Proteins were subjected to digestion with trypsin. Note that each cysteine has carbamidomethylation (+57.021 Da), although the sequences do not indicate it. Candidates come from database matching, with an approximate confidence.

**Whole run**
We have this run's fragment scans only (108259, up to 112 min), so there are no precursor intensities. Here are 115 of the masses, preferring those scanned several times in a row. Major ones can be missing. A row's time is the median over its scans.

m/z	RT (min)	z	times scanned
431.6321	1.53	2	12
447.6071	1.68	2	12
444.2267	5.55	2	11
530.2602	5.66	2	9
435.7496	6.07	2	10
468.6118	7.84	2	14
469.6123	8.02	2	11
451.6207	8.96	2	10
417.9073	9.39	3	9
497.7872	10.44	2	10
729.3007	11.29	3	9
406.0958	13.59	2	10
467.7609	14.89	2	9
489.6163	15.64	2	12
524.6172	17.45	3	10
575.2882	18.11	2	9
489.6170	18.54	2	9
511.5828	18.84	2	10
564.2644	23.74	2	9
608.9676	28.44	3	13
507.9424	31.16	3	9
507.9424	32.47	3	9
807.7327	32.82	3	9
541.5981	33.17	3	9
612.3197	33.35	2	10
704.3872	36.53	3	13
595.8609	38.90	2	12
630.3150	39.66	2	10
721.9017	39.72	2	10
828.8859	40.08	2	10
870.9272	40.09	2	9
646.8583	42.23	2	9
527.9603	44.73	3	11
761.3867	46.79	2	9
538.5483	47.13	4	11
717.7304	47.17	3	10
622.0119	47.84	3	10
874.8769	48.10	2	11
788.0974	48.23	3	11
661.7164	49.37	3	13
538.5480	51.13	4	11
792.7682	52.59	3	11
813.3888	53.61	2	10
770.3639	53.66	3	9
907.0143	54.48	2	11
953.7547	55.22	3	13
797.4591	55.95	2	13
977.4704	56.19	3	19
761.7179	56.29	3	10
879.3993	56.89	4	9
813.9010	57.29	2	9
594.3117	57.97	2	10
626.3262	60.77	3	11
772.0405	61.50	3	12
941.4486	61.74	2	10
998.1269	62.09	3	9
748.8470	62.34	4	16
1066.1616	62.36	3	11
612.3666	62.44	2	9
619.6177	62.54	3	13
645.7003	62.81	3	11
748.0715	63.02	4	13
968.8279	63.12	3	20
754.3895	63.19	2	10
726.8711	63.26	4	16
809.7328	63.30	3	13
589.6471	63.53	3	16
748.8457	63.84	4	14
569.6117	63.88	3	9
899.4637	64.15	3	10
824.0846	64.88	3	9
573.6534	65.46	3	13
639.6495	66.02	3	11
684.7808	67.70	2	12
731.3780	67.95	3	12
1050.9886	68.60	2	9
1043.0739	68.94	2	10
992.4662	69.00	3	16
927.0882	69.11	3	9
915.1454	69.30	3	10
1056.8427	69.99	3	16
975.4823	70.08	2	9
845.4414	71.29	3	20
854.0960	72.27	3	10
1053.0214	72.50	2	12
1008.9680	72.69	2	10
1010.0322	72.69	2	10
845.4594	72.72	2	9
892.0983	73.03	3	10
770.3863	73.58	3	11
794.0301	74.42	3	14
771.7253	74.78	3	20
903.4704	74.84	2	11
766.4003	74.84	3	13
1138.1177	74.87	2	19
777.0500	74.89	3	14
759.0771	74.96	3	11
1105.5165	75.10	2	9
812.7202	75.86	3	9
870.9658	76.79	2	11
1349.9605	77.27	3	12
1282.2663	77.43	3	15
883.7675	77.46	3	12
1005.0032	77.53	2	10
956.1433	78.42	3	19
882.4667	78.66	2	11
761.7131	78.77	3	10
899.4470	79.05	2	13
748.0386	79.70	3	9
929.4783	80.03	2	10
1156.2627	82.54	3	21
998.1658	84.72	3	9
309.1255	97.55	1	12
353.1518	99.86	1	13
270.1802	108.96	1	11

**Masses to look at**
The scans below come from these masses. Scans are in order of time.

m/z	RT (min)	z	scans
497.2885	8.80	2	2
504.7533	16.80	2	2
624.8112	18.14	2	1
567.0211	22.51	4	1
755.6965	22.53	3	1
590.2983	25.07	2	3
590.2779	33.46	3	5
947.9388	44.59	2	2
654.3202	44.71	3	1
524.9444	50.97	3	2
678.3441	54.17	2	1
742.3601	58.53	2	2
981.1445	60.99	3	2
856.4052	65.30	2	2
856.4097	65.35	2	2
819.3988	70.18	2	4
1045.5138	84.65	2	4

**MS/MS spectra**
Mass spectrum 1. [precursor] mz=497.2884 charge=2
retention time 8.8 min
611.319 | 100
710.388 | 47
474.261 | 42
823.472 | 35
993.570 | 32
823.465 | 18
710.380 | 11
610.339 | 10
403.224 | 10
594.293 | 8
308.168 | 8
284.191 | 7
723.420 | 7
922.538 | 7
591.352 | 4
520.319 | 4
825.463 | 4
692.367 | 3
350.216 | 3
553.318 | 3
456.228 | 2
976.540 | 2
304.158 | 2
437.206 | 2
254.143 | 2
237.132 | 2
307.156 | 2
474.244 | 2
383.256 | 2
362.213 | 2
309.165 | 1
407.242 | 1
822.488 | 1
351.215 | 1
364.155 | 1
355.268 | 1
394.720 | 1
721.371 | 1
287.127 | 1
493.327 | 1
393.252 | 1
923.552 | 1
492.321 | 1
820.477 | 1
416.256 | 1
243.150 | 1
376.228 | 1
Explained peaks: 304.16: y2 +ER, 403.22: y3 +V, 474.26: y4 +A, 611.32: y5 +H, 710.39: y6 +V, 823.47: y7 +L, 922.54: y8 +V, 284.19: b3 +AVL, 383.26: b4 +V, 520.32: b5 +H, 591.35: b6 +A, 594.29: y5-NH3, 355.27: a4, 492.32: a5, 993.57: precursor, 237.13: int VH, 308.17: int VHA, 350.22: int LVH
Proposed sequence: AVLVHAVER
Chance of being right: 99%
Not ruled out: nothing close

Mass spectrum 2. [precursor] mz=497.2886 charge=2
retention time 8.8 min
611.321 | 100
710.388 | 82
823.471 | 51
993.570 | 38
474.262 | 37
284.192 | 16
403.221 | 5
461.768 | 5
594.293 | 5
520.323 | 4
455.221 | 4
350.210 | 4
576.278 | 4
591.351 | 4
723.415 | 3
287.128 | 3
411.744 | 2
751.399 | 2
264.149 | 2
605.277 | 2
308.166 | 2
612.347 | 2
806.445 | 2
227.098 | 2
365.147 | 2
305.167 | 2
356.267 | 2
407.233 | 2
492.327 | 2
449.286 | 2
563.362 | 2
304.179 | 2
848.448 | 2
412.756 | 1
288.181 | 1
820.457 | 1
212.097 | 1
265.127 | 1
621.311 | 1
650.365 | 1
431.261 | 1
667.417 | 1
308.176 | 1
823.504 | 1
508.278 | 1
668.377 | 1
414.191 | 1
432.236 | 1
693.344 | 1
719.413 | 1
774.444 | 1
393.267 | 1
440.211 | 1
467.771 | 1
The same precursor as scan 1 and at about the same time. Recurring here: scan 1's b3, b5, b6, y3, y4, y5, y6 and y7.
Explained peaks: 403.22: y3 +VER, 474.26: y4 +A, 611.32: y5 +H, 710.39: y6 +V, 823.47: y7 +L, 461.77: y8++ +V, 284.19: b3 +AVL, 520.32: b5 +VH, 591.35: b6 +A, 594.29: y5-NH3, 806.45: y7-NH3, 492.33: a5, 563.36: a6, 993.57: precursor, 449.29: int VLVH
Proposed sequence: AVLVHAVER
Chance of being right: 99%
Not ruled out: nothing close

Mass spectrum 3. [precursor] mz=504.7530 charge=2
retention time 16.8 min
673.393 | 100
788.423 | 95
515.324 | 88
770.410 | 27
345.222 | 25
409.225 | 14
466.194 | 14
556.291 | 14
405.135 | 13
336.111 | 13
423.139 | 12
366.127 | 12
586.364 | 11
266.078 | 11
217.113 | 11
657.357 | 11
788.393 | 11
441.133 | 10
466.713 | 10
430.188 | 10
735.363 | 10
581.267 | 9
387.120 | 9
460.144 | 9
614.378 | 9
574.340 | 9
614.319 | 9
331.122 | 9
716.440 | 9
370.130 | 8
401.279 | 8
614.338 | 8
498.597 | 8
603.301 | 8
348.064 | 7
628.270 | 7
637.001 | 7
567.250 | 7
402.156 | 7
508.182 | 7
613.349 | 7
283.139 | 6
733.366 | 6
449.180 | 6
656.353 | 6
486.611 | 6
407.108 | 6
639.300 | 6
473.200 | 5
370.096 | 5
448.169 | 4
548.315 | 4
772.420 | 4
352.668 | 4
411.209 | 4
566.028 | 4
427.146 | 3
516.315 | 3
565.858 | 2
Explained peaks: 345.22: y3 +AVR, 515.32: y5 +GI, 586.36: y6 +A, 673.39: y7 +S, 788.42: y8 +D, 336.11: b3 +GYD, 770.41: y8-H2O, 405.14: b4-H2O, 331.12: int DSAG, 366.13: int YDS
Proposed sequence: GYDSAGIAVR
Chance of being right: 50%
Not ruled out: GYDSAGLAVR - 50%

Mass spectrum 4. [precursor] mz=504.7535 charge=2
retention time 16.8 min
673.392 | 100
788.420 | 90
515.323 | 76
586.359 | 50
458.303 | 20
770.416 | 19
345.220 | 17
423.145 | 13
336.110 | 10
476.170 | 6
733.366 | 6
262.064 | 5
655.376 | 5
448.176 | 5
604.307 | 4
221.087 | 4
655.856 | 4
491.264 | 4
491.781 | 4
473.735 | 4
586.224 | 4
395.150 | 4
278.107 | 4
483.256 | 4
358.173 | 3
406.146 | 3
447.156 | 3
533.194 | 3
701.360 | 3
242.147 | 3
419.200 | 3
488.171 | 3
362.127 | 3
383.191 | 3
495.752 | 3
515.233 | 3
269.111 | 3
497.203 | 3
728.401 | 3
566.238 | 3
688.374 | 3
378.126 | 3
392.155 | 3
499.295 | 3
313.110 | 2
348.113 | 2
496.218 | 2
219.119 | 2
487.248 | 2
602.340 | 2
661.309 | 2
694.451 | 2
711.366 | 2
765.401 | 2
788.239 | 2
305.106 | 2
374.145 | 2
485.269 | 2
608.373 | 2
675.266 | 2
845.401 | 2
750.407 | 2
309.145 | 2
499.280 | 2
Explained peaks: 345.22: y3 +AVR, 458.30: y4 +I, 515.32: y5 +G, 586.36: y6 +A, 673.39: y7 +S, 788.42: y8 +D, 221.09: b2 +GY, 336.11: b3 +D, 423.15: b4 +S, 655.38: y7-H2O, 476.17: b5-H2O, 533.19: b6-H2O, 395.15: a4, 495.75: precursor-H2O++, 242.15: int AGI
Proposed sequence: GYDSAGIAVR
Chance of being right: 50%
Not ruled out: GYDSAGLAVR - 50%

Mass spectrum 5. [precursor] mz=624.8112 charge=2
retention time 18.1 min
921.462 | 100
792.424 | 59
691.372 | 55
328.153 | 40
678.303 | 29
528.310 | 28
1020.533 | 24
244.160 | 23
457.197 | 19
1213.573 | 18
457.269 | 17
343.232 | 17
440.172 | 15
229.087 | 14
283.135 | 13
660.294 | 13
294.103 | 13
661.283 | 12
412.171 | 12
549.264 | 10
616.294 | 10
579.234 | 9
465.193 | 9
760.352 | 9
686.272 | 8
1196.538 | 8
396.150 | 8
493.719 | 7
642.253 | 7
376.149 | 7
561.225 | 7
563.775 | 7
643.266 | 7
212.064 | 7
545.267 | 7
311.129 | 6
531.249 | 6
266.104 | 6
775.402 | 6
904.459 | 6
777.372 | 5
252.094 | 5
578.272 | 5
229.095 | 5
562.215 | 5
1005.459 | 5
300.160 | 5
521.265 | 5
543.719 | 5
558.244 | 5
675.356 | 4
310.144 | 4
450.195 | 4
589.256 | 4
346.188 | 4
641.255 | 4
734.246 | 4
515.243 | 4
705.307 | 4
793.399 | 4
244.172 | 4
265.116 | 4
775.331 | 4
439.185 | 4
Explained peaks: 244.16: y2 +PK, 343.23: y3 +V, 457.27: y4 +N, 528.31: y5 +A, 691.37: y6 +Y, 346.19: y6++, 792.42: y7 +T, 921.46: y8 +E, 1020.53: y9 +V, 229.10: b2 +NN, 328.15: b3 +V, 457.20: b4 +E, 558.24: b5 +T, 1005.46: b9, 775.40: y7-NH3, 904.46: y8-NH3, 212.06: b2-NH3, 310.14: b3-H2O, 311.13: b3-NH3, 439.19: b4-H2O, 440.17: b4-NH3, 775.33: b7-NH3, 300.16: a3, 616.29: precursor-NH3++, 265.12: int TY, 450.20: int TYAN, 465.19: int ETYA
Proposed sequence: NNVETYANVPK
Chance of being right: 99%
Not ruled out: nothing close

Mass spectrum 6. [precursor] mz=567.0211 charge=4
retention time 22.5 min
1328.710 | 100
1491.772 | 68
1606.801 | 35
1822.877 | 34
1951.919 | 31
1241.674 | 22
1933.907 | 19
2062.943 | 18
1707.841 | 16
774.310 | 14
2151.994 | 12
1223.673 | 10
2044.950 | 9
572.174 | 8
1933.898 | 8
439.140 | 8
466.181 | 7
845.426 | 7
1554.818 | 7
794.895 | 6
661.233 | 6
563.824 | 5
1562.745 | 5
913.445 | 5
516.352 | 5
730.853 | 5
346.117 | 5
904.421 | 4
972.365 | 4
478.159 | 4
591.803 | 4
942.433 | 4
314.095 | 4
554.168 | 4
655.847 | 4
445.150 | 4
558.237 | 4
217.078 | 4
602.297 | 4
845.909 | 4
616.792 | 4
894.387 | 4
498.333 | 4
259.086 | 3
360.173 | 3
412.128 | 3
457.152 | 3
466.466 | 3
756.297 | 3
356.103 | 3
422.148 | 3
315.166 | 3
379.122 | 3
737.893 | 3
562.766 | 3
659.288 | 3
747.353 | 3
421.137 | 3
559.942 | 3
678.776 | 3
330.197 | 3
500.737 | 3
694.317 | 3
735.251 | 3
Explained peaks: 516.35: y4, 563.82: y9++, 1241.67: y10 +D, 1328.71: y11 +S, 1491.77: y12 +Y, 1606.80: y13 +D, 1707.84: y14 +T, 1822.88: y15 +D, 1951.92: y16 +E, 694.32: y17+++ +E, 2151.99: y18 +A, 558.24: b5, 659.29: b6 +T, 774.31: b7 +D, 1223.67: y10-H2O, 655.85: y11-H2O++, 794.90: y13-H2O++, 845.43: y14-H2O++, 845.91: y14-NH3++, 1933.91: y16-H2O, 2062.94: y17-H2O, 756.30: b7-H2O, 562.77: precursor-NH3++++
Proposed sequence: IAEEDTDYSDRPLDEQKIK
Chance of being right: 99%
Not ruled out: nothing close

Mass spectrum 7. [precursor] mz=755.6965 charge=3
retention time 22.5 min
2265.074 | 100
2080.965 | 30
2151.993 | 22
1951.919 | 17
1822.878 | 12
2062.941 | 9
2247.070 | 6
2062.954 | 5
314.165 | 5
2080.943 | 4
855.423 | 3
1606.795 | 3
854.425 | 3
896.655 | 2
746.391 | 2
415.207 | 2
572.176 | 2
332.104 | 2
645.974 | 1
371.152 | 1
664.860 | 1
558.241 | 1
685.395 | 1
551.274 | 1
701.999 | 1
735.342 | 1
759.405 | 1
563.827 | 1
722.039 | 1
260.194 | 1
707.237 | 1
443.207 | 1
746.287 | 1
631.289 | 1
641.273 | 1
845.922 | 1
The same neutral mass as scan 6, in a different charge state and at about the same time. Recurring here: scan 6's b5, y9++, y13, y15, y16 and y18.
Explained peaks: 260.19: y2 +IK, 563.83: y9++, 664.86: y11++ +SD, 746.39: y12++ +Y, 1606.80: y13 +D, 854.43: y14++ +T, 1822.88: y15 +D, 1951.92: y16 +E, 2080.97: y17 +E, 2151.99: y18 +A, 314.17: b3 +IAE, 443.21: b4 +E, 558.24: b5 +D, 845.92: y14-NH3++, 2062.95: y17-H2O, 641.27: b6-H2O, 2265.07: precursor
Proposed sequence: IAEEDTDYSDRPLDEQKIK
Chance of being right: 99%
Not ruled out: nothing close

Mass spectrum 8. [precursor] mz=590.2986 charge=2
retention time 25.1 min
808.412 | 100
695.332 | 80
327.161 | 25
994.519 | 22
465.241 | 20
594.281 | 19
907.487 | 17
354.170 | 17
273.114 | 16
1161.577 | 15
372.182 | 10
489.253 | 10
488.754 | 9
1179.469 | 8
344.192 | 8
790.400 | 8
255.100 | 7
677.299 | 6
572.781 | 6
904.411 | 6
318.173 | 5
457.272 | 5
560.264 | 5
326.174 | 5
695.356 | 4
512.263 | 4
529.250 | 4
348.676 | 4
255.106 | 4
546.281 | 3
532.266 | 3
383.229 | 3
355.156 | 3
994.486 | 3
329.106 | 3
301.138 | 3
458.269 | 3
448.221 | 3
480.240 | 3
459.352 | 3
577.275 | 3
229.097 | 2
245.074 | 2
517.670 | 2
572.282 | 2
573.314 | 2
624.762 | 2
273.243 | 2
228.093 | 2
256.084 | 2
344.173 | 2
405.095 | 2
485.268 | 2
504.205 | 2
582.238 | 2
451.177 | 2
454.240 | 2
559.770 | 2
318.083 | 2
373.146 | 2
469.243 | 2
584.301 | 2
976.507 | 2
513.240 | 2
Explained peaks: 318.17: y3 +NGK, 465.24: y4 +F, 594.28: y5 +E, 695.33: y6 +T, 808.41: y7 +I, 907.49: y8 +V, 454.24: y8++, 994.52: y9 +S, 273.11: b3 +ANS, 372.18: b4 +V, 485.27: b5 +I, 448.22: y4-NH3, 790.40: y7-H2O, 976.51: y9-H2O, 488.75: y9-H2O++, 489.25: y9-NH3++, 255.11: b3-H2O, 354.17: b4-H2O, 355.16: b4-NH3, 344.19: a4, 457.27: a5
Proposed sequence: ANSVITEFNGK
Chance of being right: 99%
Not ruled out: nothing close

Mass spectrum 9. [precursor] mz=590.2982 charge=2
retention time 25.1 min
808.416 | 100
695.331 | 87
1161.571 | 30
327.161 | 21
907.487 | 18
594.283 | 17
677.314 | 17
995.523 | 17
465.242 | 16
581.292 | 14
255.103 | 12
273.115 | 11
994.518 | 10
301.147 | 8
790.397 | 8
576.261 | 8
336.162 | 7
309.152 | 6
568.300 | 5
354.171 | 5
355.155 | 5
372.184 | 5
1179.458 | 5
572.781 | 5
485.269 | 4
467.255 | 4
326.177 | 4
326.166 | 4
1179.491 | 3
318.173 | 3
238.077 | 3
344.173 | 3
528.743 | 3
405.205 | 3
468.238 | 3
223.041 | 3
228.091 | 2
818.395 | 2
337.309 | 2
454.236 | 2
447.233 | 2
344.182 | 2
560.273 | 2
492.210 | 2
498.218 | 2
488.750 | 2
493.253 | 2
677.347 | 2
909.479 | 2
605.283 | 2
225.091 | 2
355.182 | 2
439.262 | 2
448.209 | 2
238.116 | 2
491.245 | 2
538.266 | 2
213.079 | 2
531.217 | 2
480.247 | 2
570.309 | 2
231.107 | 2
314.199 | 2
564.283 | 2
The same precursor as scan 8 and at about the same time. The peaks in common include that scan's y3, y4, y5, y6, y7, y8, y8++ and y9.
Explained peaks: 318.17: y3 +NGK, 465.24: y4 +F, 594.28: y5 +E, 695.33: y6 +T, 808.42: y7 +I, 907.49: y8 +V, 454.24: y8++, 994.52: y9 +S, 273.12: b3 +ANS, 372.18: b4 +V, 485.27: b5 +I, 301.15: y3-NH3, 447.23: y4-H2O, 448.21: y4-NH3, 677.31: y6-H2O, 790.40: y7-H2O, 488.75: y9-H2O++, 255.10: b3-H2O, 354.17: b4-H2O, 355.16: b4-NH3, 467.26: b5-H2O, 468.24: b5-NH3, 568.30: b6-H2O, 581.29: precursor-H2O++, 491.25: int ITEF
Proposed sequence: ANSVITEFNGK
Chance of being right: 99%
Not ruled out: nothing close

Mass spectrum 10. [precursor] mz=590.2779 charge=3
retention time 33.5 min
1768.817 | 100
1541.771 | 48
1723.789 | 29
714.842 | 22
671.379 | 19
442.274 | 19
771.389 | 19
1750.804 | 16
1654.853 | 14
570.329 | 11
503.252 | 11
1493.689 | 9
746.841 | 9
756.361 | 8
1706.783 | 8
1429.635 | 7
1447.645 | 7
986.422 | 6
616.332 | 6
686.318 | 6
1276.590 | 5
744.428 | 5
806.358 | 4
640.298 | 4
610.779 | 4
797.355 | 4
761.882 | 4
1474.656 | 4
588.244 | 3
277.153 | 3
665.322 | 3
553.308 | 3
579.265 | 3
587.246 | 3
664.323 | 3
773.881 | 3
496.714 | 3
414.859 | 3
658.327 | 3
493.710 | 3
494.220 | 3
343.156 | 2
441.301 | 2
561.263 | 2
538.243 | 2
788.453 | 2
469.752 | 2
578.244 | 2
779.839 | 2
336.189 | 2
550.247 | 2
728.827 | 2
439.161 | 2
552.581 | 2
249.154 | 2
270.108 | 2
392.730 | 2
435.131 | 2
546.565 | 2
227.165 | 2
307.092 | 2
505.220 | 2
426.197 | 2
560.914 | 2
Explained peaks: none made
Proposed sequence: none found

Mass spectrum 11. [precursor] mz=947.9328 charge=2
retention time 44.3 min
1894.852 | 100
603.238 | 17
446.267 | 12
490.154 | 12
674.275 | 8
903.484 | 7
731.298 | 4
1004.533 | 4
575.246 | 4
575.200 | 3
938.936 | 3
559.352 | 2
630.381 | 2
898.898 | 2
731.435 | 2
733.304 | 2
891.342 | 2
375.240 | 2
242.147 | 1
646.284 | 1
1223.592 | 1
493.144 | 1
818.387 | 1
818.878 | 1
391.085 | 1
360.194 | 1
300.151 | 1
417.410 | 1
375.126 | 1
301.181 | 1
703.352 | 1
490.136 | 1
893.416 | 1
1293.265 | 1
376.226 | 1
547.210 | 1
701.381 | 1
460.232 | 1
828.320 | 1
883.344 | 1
Explained peaks: 375.24: y3 +LSR, 446.27: y4 +A, 559.35: y5 +I, 630.38: y6 +A, 731.44: y7 +T, 903.48: y9 +GD, 1004.53: y10 +T, 703.35: y14++, 818.39: y16++ +DD, 375.13: b3 +VCD, 490.15: b4 +D, 603.24: b5 +I, 674.28: b6 +A, 731.30: b7 +G, 891.34: b8 +C, 575.25: a5, 646.28: a6, 938.94: precursor-H2O++, 1894.85: precursor, 242.15: int IAG, 300.15: int DIA
Proposed sequence: VCDDIAGCTGDTAIALSR
Chance of being right: 99%
Not ruled out: nothing close

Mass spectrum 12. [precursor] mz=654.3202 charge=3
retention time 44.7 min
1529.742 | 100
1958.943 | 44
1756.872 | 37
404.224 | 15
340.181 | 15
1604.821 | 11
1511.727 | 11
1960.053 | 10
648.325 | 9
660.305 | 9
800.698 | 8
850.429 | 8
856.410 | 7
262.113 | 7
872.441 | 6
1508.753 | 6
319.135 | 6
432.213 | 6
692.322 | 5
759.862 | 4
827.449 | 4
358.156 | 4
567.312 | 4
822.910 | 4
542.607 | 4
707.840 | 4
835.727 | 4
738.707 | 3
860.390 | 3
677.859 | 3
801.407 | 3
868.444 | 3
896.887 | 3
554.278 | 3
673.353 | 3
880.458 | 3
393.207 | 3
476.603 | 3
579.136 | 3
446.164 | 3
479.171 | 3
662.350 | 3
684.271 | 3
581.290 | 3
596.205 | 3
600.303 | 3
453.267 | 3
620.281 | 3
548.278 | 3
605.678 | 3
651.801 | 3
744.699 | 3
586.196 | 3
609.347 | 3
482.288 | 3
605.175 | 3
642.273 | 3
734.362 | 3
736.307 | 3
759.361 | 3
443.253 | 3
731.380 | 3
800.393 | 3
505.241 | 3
Explained peaks: 660.31: y11++, 1529.74: y13 +PI, 850.43: y15++ +GI, 1756.87: y16 +G, 262.11: b3 +GFG, 319.14: b4 +G, 432.21: b5 +I, 651.80: y11-NH3++, 707.84: y12-H2O++, 1511.73: y13-H2O, 404.22: a5, 648.33: precursor-H2O+++, 453.27: int IPIE, 673.35: int PIEIGY
Proposed sequence: GFGGIPIEIGYCNGHNKK
Chance of being right: 30%
Not ruled out: nothing close

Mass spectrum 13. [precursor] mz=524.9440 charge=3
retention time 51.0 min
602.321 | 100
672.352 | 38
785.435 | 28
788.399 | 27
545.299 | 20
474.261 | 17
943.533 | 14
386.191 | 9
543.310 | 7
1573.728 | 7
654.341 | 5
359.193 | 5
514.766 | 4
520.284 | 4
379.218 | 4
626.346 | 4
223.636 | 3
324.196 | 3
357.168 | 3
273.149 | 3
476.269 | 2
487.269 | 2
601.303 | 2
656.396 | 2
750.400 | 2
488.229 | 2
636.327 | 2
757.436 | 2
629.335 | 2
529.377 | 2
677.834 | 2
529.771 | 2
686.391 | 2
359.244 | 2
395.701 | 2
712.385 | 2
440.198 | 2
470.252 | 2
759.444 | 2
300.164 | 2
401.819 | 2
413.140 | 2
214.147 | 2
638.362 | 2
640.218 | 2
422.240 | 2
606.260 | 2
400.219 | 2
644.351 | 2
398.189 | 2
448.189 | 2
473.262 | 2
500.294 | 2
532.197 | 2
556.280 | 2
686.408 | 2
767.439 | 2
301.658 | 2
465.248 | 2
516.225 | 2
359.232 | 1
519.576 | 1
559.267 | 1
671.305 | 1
Explained peaks: 474.26: y4, 545.30: y5 +A, 602.32: y6 +G, 788.40: y7 +W, 359.19: b3 +TKE, 543.31: b5 +LA, 672.35: b6 +E, 785.44: b7 +L, 514.77: b9++ +WG, 386.19: y7-NH3++, 654.34: b6-H2O, 757.44: a7
Proposed sequence: TKELAELWGADAIR
Chance of being right: 99%
Not ruled out: nothing close

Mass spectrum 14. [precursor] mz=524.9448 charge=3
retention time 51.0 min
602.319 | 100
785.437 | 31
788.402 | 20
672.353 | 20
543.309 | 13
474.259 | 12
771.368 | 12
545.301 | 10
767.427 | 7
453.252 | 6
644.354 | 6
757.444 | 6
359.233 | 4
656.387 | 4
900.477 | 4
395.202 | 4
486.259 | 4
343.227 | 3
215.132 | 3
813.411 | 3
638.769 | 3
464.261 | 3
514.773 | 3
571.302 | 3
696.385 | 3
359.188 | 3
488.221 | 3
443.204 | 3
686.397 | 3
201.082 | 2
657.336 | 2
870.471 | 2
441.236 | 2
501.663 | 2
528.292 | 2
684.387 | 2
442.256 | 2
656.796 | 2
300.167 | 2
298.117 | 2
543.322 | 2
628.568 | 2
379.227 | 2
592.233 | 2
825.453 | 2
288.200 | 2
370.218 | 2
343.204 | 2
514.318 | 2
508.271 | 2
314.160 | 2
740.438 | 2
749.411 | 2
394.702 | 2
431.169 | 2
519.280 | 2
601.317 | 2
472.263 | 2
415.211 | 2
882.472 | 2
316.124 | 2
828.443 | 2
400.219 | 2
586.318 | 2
The same precursor as scan 13 and at about the same time. Recurring here: that scan's b5, b6, b7, b9++, y4, y5, y6 and y7.
Explained peaks: 288.20: y2 +IR, 359.23: y3 +A, 474.26: y4 +D, 545.30: y5 +A, 602.32: y6 +G, 788.40: y7 +W, 394.70: y7++, 359.19: b3 +TKE, 472.26: b4 +L, 543.31: b5 +A, 672.35: b6 +E, 785.44: b7 +L, 486.26: b8++ +W, 514.77: b9++ +G, 771.37: y7-NH3, 767.43: b7-H2O, 644.35: a6, 519.28: precursor-NH3+++, 300.17: int LW
Proposed sequence: TKELAELWGADAIR
Chance of being right: 99%
Not ruled out: nothing close

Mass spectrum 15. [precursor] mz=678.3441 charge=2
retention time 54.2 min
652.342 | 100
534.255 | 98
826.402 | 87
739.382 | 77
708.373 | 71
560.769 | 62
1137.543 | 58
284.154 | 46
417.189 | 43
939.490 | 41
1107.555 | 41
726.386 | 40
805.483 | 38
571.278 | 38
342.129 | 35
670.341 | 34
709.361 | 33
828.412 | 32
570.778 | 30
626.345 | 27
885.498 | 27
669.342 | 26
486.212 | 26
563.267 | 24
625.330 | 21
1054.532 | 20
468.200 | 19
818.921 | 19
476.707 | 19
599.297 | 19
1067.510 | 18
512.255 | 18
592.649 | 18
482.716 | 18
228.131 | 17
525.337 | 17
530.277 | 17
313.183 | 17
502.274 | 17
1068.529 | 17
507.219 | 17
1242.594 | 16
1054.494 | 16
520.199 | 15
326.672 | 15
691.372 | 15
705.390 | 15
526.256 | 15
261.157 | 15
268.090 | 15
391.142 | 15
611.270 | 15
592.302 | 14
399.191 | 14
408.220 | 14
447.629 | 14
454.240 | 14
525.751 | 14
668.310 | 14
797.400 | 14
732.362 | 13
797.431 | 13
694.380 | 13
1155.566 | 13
Explained peaks: 261.16: y2 +NK, 408.22: y3 +F, 652.34: y5 +PF, 739.38: y6 +S, 826.40: y7 +S, 939.49: y8 +L, 1054.53: y9 +D, 1155.57: y10 +T, 1242.59: y11 +S, 530.28: b5, 1137.54: y10-H2O, 399.19: b4-H2O, 599.30: b6-H2O, 669.34: precursor-H2O++
Proposed sequence: LSTDLSSPFFNK
Chance of being right: 99%
Not ruled out: nothing close

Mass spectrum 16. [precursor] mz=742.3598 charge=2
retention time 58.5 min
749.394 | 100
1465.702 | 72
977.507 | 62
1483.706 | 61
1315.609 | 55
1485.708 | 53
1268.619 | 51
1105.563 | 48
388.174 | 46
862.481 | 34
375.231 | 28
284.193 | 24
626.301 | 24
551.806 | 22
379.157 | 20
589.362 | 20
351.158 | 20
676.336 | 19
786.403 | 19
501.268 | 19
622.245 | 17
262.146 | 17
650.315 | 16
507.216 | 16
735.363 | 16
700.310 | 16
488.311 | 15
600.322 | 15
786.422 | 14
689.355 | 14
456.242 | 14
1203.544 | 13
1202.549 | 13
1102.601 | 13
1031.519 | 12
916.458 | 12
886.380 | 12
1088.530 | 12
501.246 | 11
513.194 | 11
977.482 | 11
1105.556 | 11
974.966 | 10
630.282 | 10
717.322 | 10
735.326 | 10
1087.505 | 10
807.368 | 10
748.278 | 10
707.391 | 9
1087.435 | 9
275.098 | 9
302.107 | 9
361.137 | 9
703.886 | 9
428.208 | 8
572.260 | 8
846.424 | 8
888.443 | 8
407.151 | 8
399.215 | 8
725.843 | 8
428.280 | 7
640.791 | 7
Explained peaks: 262.15: y2 +SR, 375.23: y3 +L, 488.31: y4 +L, 589.36: y5 +T, 749.39: y6 +C, 862.48: y7 +I, 977.51: y8 +D, 1105.56: y9 +Q, 1268.62: y10 +Y, 379.16: b3 +NTY, 507.22: b4 +Q, 622.25: b5 +D, 735.33: b6 +I, 1088.53: y9-NH3, 626.30: y10-NH3++, 676.34: y11-H2O++, 717.32: b6-H2O, 351.16: a3, 1483.71: precursor, 407.15: int YQD
Proposed sequence: NTYQDICTLLSR
Chance of being right: 99%
Not ruled out: nothing close

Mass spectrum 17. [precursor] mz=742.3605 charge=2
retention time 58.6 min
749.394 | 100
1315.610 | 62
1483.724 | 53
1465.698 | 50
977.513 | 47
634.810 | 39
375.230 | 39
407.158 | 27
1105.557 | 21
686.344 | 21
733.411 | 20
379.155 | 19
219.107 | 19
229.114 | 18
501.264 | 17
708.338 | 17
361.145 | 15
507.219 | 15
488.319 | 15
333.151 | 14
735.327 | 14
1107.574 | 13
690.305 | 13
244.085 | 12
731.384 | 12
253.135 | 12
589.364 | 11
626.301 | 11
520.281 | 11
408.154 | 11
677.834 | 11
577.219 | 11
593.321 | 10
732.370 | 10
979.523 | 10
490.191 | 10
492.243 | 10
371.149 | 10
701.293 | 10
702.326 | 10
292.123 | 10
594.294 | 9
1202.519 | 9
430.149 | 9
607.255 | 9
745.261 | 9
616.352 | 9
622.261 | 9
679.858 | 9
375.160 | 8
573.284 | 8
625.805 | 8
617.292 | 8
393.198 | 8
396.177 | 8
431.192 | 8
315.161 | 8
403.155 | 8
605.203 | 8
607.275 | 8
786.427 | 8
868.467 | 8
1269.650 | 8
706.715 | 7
Same precursor as scan 16 and at about the same time. Recurring here: scan 16's b4, b6, y3, y4, y5, y6, y8 and y9.
Explained peaks: 375.23: y3 +LSR, 488.32: y4 +L, 589.36: y5 +T, 749.39: y6 +C, 977.51: y8 +DI, 1105.56: y9 +Q, 634.81: y10++ +Y, 379.16: b3 +NTY, 507.22: b4 +Q, 735.33: b6 +DI, 731.38: y6-H2O, 732.37: y6-NH3, 625.81: y10-H2O++, 626.30: y10-NH3++, 361.15: b3-H2O, 490.19: b4-NH3
Proposed sequence: NTYQDICTLLSR
Chance of being right: 99%
Not ruled out: nothing close

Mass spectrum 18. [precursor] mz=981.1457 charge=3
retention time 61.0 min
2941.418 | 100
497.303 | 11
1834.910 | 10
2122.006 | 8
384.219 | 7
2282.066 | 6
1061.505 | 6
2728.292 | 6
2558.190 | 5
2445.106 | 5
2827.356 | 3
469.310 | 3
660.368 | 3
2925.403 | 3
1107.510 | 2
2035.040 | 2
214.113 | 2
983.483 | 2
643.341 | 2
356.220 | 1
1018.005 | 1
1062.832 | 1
Explained peaks: 1834.91: y16, 1018.01: y18++ +AE, 2122.01: y19 +S, 1061.51: y19++, 2282.07: y20 +C, 2445.11: y21 +Y, 2558.19: y22 +L, 2728.29: y24 +GL, 2827.36: y25 +V, 384.22: b4, 497.30: b5 +L, 660.37: b6 +Y, 1107.51: b10, 643.34: b6-NH3, 469.31: a5, 2941.42: precursor
Proposed sequence: NVGLLYCSAEPNSQYQVDTVKDALEK
Chance of being right: 90%
Not ruled out: nothing close

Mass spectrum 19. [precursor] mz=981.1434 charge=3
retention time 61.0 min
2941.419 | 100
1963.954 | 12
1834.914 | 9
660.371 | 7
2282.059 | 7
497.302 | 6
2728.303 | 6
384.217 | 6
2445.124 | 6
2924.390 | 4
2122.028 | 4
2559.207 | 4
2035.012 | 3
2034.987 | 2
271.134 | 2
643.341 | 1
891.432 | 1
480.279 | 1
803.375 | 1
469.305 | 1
Same precursor as scan 18 and at about the same time. Shared peaks include that scan's b4, b5, b6, y16, y19, y20, y21 and y24.
Explained peaks: 1834.91: y16, 1963.95: y17 +E, 2034.99: y18 +A, 2122.03: y19 +S, 2282.06: y20 +C, 2445.12: y21 +Y, 2728.30: y24 +GLL, 384.22: b4, 497.30: b5 +L, 660.37: b6 +Y, 480.28: b5-NH3, 643.34: b6-NH3, 803.38: b7-NH3, 2941.42: precursor
Proposed sequence: NVGLLYCSAEPNSQYQVDTVKDALEK
Chance of being right: 90%
Not ruled out: nothing close

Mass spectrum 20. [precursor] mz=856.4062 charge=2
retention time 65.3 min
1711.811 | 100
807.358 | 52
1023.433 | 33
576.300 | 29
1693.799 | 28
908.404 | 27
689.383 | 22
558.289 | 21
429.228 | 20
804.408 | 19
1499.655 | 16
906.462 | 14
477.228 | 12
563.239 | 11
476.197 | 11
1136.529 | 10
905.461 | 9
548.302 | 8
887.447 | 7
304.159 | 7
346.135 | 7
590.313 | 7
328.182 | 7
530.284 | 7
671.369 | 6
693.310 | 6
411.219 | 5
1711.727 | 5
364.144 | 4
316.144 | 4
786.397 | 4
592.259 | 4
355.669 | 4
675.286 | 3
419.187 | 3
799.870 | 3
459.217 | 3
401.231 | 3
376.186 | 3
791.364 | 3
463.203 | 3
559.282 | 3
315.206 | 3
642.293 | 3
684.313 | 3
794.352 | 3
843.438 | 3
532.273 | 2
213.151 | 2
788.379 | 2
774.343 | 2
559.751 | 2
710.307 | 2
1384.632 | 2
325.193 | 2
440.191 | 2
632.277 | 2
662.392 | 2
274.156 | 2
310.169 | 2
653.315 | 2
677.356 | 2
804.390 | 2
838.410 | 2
Explained peaks: 304.16: y2 +ER, 419.19: y3 +D, 563.24: y5 +SG, 710.31: y6 +F, 807.36: y7 +P, 908.40: y8 +T, 1023.43: y9 +D, 642.29: y11++ +FL, 1384.63: y12 +T, 1499.66: y13 +D, 799.87: y14++ +V, 328.18: b3 +IVD, 429.23: b4 +T, 576.30: b5 +F, 689.38: b6 +L, 804.41: b7 +D, 905.46: b8 +T, 559.75: y10-H2O++, 684.31: y12-NH3++, 411.22: b4-H2O, 558.29: b5-H2O, 671.37: b6-H2O, 786.40: b7-H2O, 887.45: b8-H2O, 548.30: a5, 1711.81: precursor, 376.19: int FLD
Proposed sequence: IVDTFLDTPFSGDER
Chance of being right: 99%
Not ruled out: nothing close

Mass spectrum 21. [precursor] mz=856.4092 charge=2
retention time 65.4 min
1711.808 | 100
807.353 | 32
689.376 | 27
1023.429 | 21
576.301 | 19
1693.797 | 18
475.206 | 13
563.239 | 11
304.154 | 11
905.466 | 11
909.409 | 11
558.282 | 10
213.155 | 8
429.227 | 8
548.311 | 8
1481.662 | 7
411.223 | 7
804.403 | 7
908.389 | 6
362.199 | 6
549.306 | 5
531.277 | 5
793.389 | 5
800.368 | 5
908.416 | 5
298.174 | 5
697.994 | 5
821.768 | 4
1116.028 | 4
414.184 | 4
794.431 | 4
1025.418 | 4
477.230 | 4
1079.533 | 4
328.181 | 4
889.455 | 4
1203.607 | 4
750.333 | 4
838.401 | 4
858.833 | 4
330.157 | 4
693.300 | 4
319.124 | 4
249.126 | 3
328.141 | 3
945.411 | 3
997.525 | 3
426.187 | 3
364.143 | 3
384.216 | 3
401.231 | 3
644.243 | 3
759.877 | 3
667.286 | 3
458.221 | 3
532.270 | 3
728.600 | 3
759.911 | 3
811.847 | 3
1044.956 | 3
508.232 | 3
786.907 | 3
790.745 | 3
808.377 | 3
The same precursor as scan 20 and at about the same time. Shared peaks include scan 20's b6, b7, b8, y2, y5, y7, y8 and y9.
Explained peaks: 304.15: y2 +ER, 563.24: y5 +SGD, 807.35: y7 +PF, 908.42: y8 +T, 1023.43: y9 +D, 750.33: y13++, 213.16: b2 +IV, 328.18: b3 +D, 429.23: b4 +T, 576.30: b5 +F, 689.38: b6 +L, 804.40: b7 +D, 905.47: b8 +T, 1481.66: y13-H2O, 411.22: b4-H2O, 558.28: b5-H2O, 1711.81: precursor, 477.23: int DTFL
Proposed sequence: IVDTFLDTPFSGDER
Chance of being right: 99%
Not ruled out: nothing close

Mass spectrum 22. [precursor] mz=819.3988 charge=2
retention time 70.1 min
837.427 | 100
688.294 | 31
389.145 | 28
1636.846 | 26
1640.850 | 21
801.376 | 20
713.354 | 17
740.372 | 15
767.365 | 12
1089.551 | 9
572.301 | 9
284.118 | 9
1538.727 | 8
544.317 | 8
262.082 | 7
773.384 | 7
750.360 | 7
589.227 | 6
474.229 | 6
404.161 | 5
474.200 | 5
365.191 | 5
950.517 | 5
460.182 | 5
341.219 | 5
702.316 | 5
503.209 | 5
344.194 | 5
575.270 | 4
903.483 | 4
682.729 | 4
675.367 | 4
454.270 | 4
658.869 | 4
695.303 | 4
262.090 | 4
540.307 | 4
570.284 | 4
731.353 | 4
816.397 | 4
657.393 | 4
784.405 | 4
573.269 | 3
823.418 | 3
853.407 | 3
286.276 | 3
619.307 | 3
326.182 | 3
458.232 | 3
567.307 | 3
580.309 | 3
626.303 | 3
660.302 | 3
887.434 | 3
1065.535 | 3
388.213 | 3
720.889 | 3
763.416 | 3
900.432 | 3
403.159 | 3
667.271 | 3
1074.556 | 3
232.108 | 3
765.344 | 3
Explained peaks: 740.37: y7, 837.43: y8 +P, 950.52: y9 +I, 1065.54: y10 +D, 1538.73: y14, 389.15: b3 +VCE, 573.27: b5 +LA, 688.29: b6 +D, 801.38: b7 +I, 232.11: a2, 660.30: a6, 773.38: a7, 474.20: int CELA, 675.37: int PPVLHM
Proposed sequence: VCELADIPPVLHMGS
Chance of being right: 90%
Not ruled out: nothing close

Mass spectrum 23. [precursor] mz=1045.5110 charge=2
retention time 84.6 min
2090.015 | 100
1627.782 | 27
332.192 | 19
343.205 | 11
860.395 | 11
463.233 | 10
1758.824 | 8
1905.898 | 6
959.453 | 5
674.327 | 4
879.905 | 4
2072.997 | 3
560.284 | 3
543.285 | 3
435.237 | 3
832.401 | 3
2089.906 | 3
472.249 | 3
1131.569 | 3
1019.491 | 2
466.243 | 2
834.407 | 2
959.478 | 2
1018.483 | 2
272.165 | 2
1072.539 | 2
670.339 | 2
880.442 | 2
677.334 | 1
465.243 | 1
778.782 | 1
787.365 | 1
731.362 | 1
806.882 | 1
Explained peaks: 343.21: y3 +APR, 472.25: y4 +E, 543.29: y5 +A, 860.40: y8 +GEM, 959.45: y9 +V, 1072.54: y10 +I, 1627.78: y15, 1758.82: y16 +M, 879.91: y16++, 1905.90: y17 +F, 332.19: b3 +AIF, 463.23: b4 +M, 560.28: b5 +P, 674.33: b6 +N, 731.36: b7 +G, 832.40: b8 +T, 1018.48: b9 +W, 1131.57: b10 +I, 435.24: a4, 2090.02: precursor, 1019.49: b9 isotope
Proposed sequence: AIFMPNGTWIVGEMAEAPR
Chance of being right: 99%
Not ruled out: nothing close

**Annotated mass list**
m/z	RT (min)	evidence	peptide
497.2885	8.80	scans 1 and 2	AVLVHAVER
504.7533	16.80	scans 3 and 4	GYDSAGIAVR (I or L uncertain)
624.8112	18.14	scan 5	NNVETYANVPK
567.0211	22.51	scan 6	IAEEDTDYSDRPLDEQKIK
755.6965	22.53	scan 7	IAEEDTDYSDRPLDEQKIK
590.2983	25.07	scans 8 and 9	ANSVITEFNGK
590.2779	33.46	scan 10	unknown
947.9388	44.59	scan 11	VCDDIAGCTGDTAIALSR
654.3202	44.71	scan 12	GFGGIPIEIGYCNGHNKK (only a guess)
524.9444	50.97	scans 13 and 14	TKELAELWGADAIR
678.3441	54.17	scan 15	LSTDLSSPFFNK
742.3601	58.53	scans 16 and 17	NTYQDICTLLSR
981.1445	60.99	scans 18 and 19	NVGLLYCSAEPNSQYQVDTVKDALEK
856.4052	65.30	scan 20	IVDTFLDTPFSGDER
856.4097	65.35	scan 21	IVDTFLDTPFSGDER
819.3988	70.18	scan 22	VCELADIPPVLHMGS
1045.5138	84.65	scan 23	AIFMPNGTWIVGEMAEAPR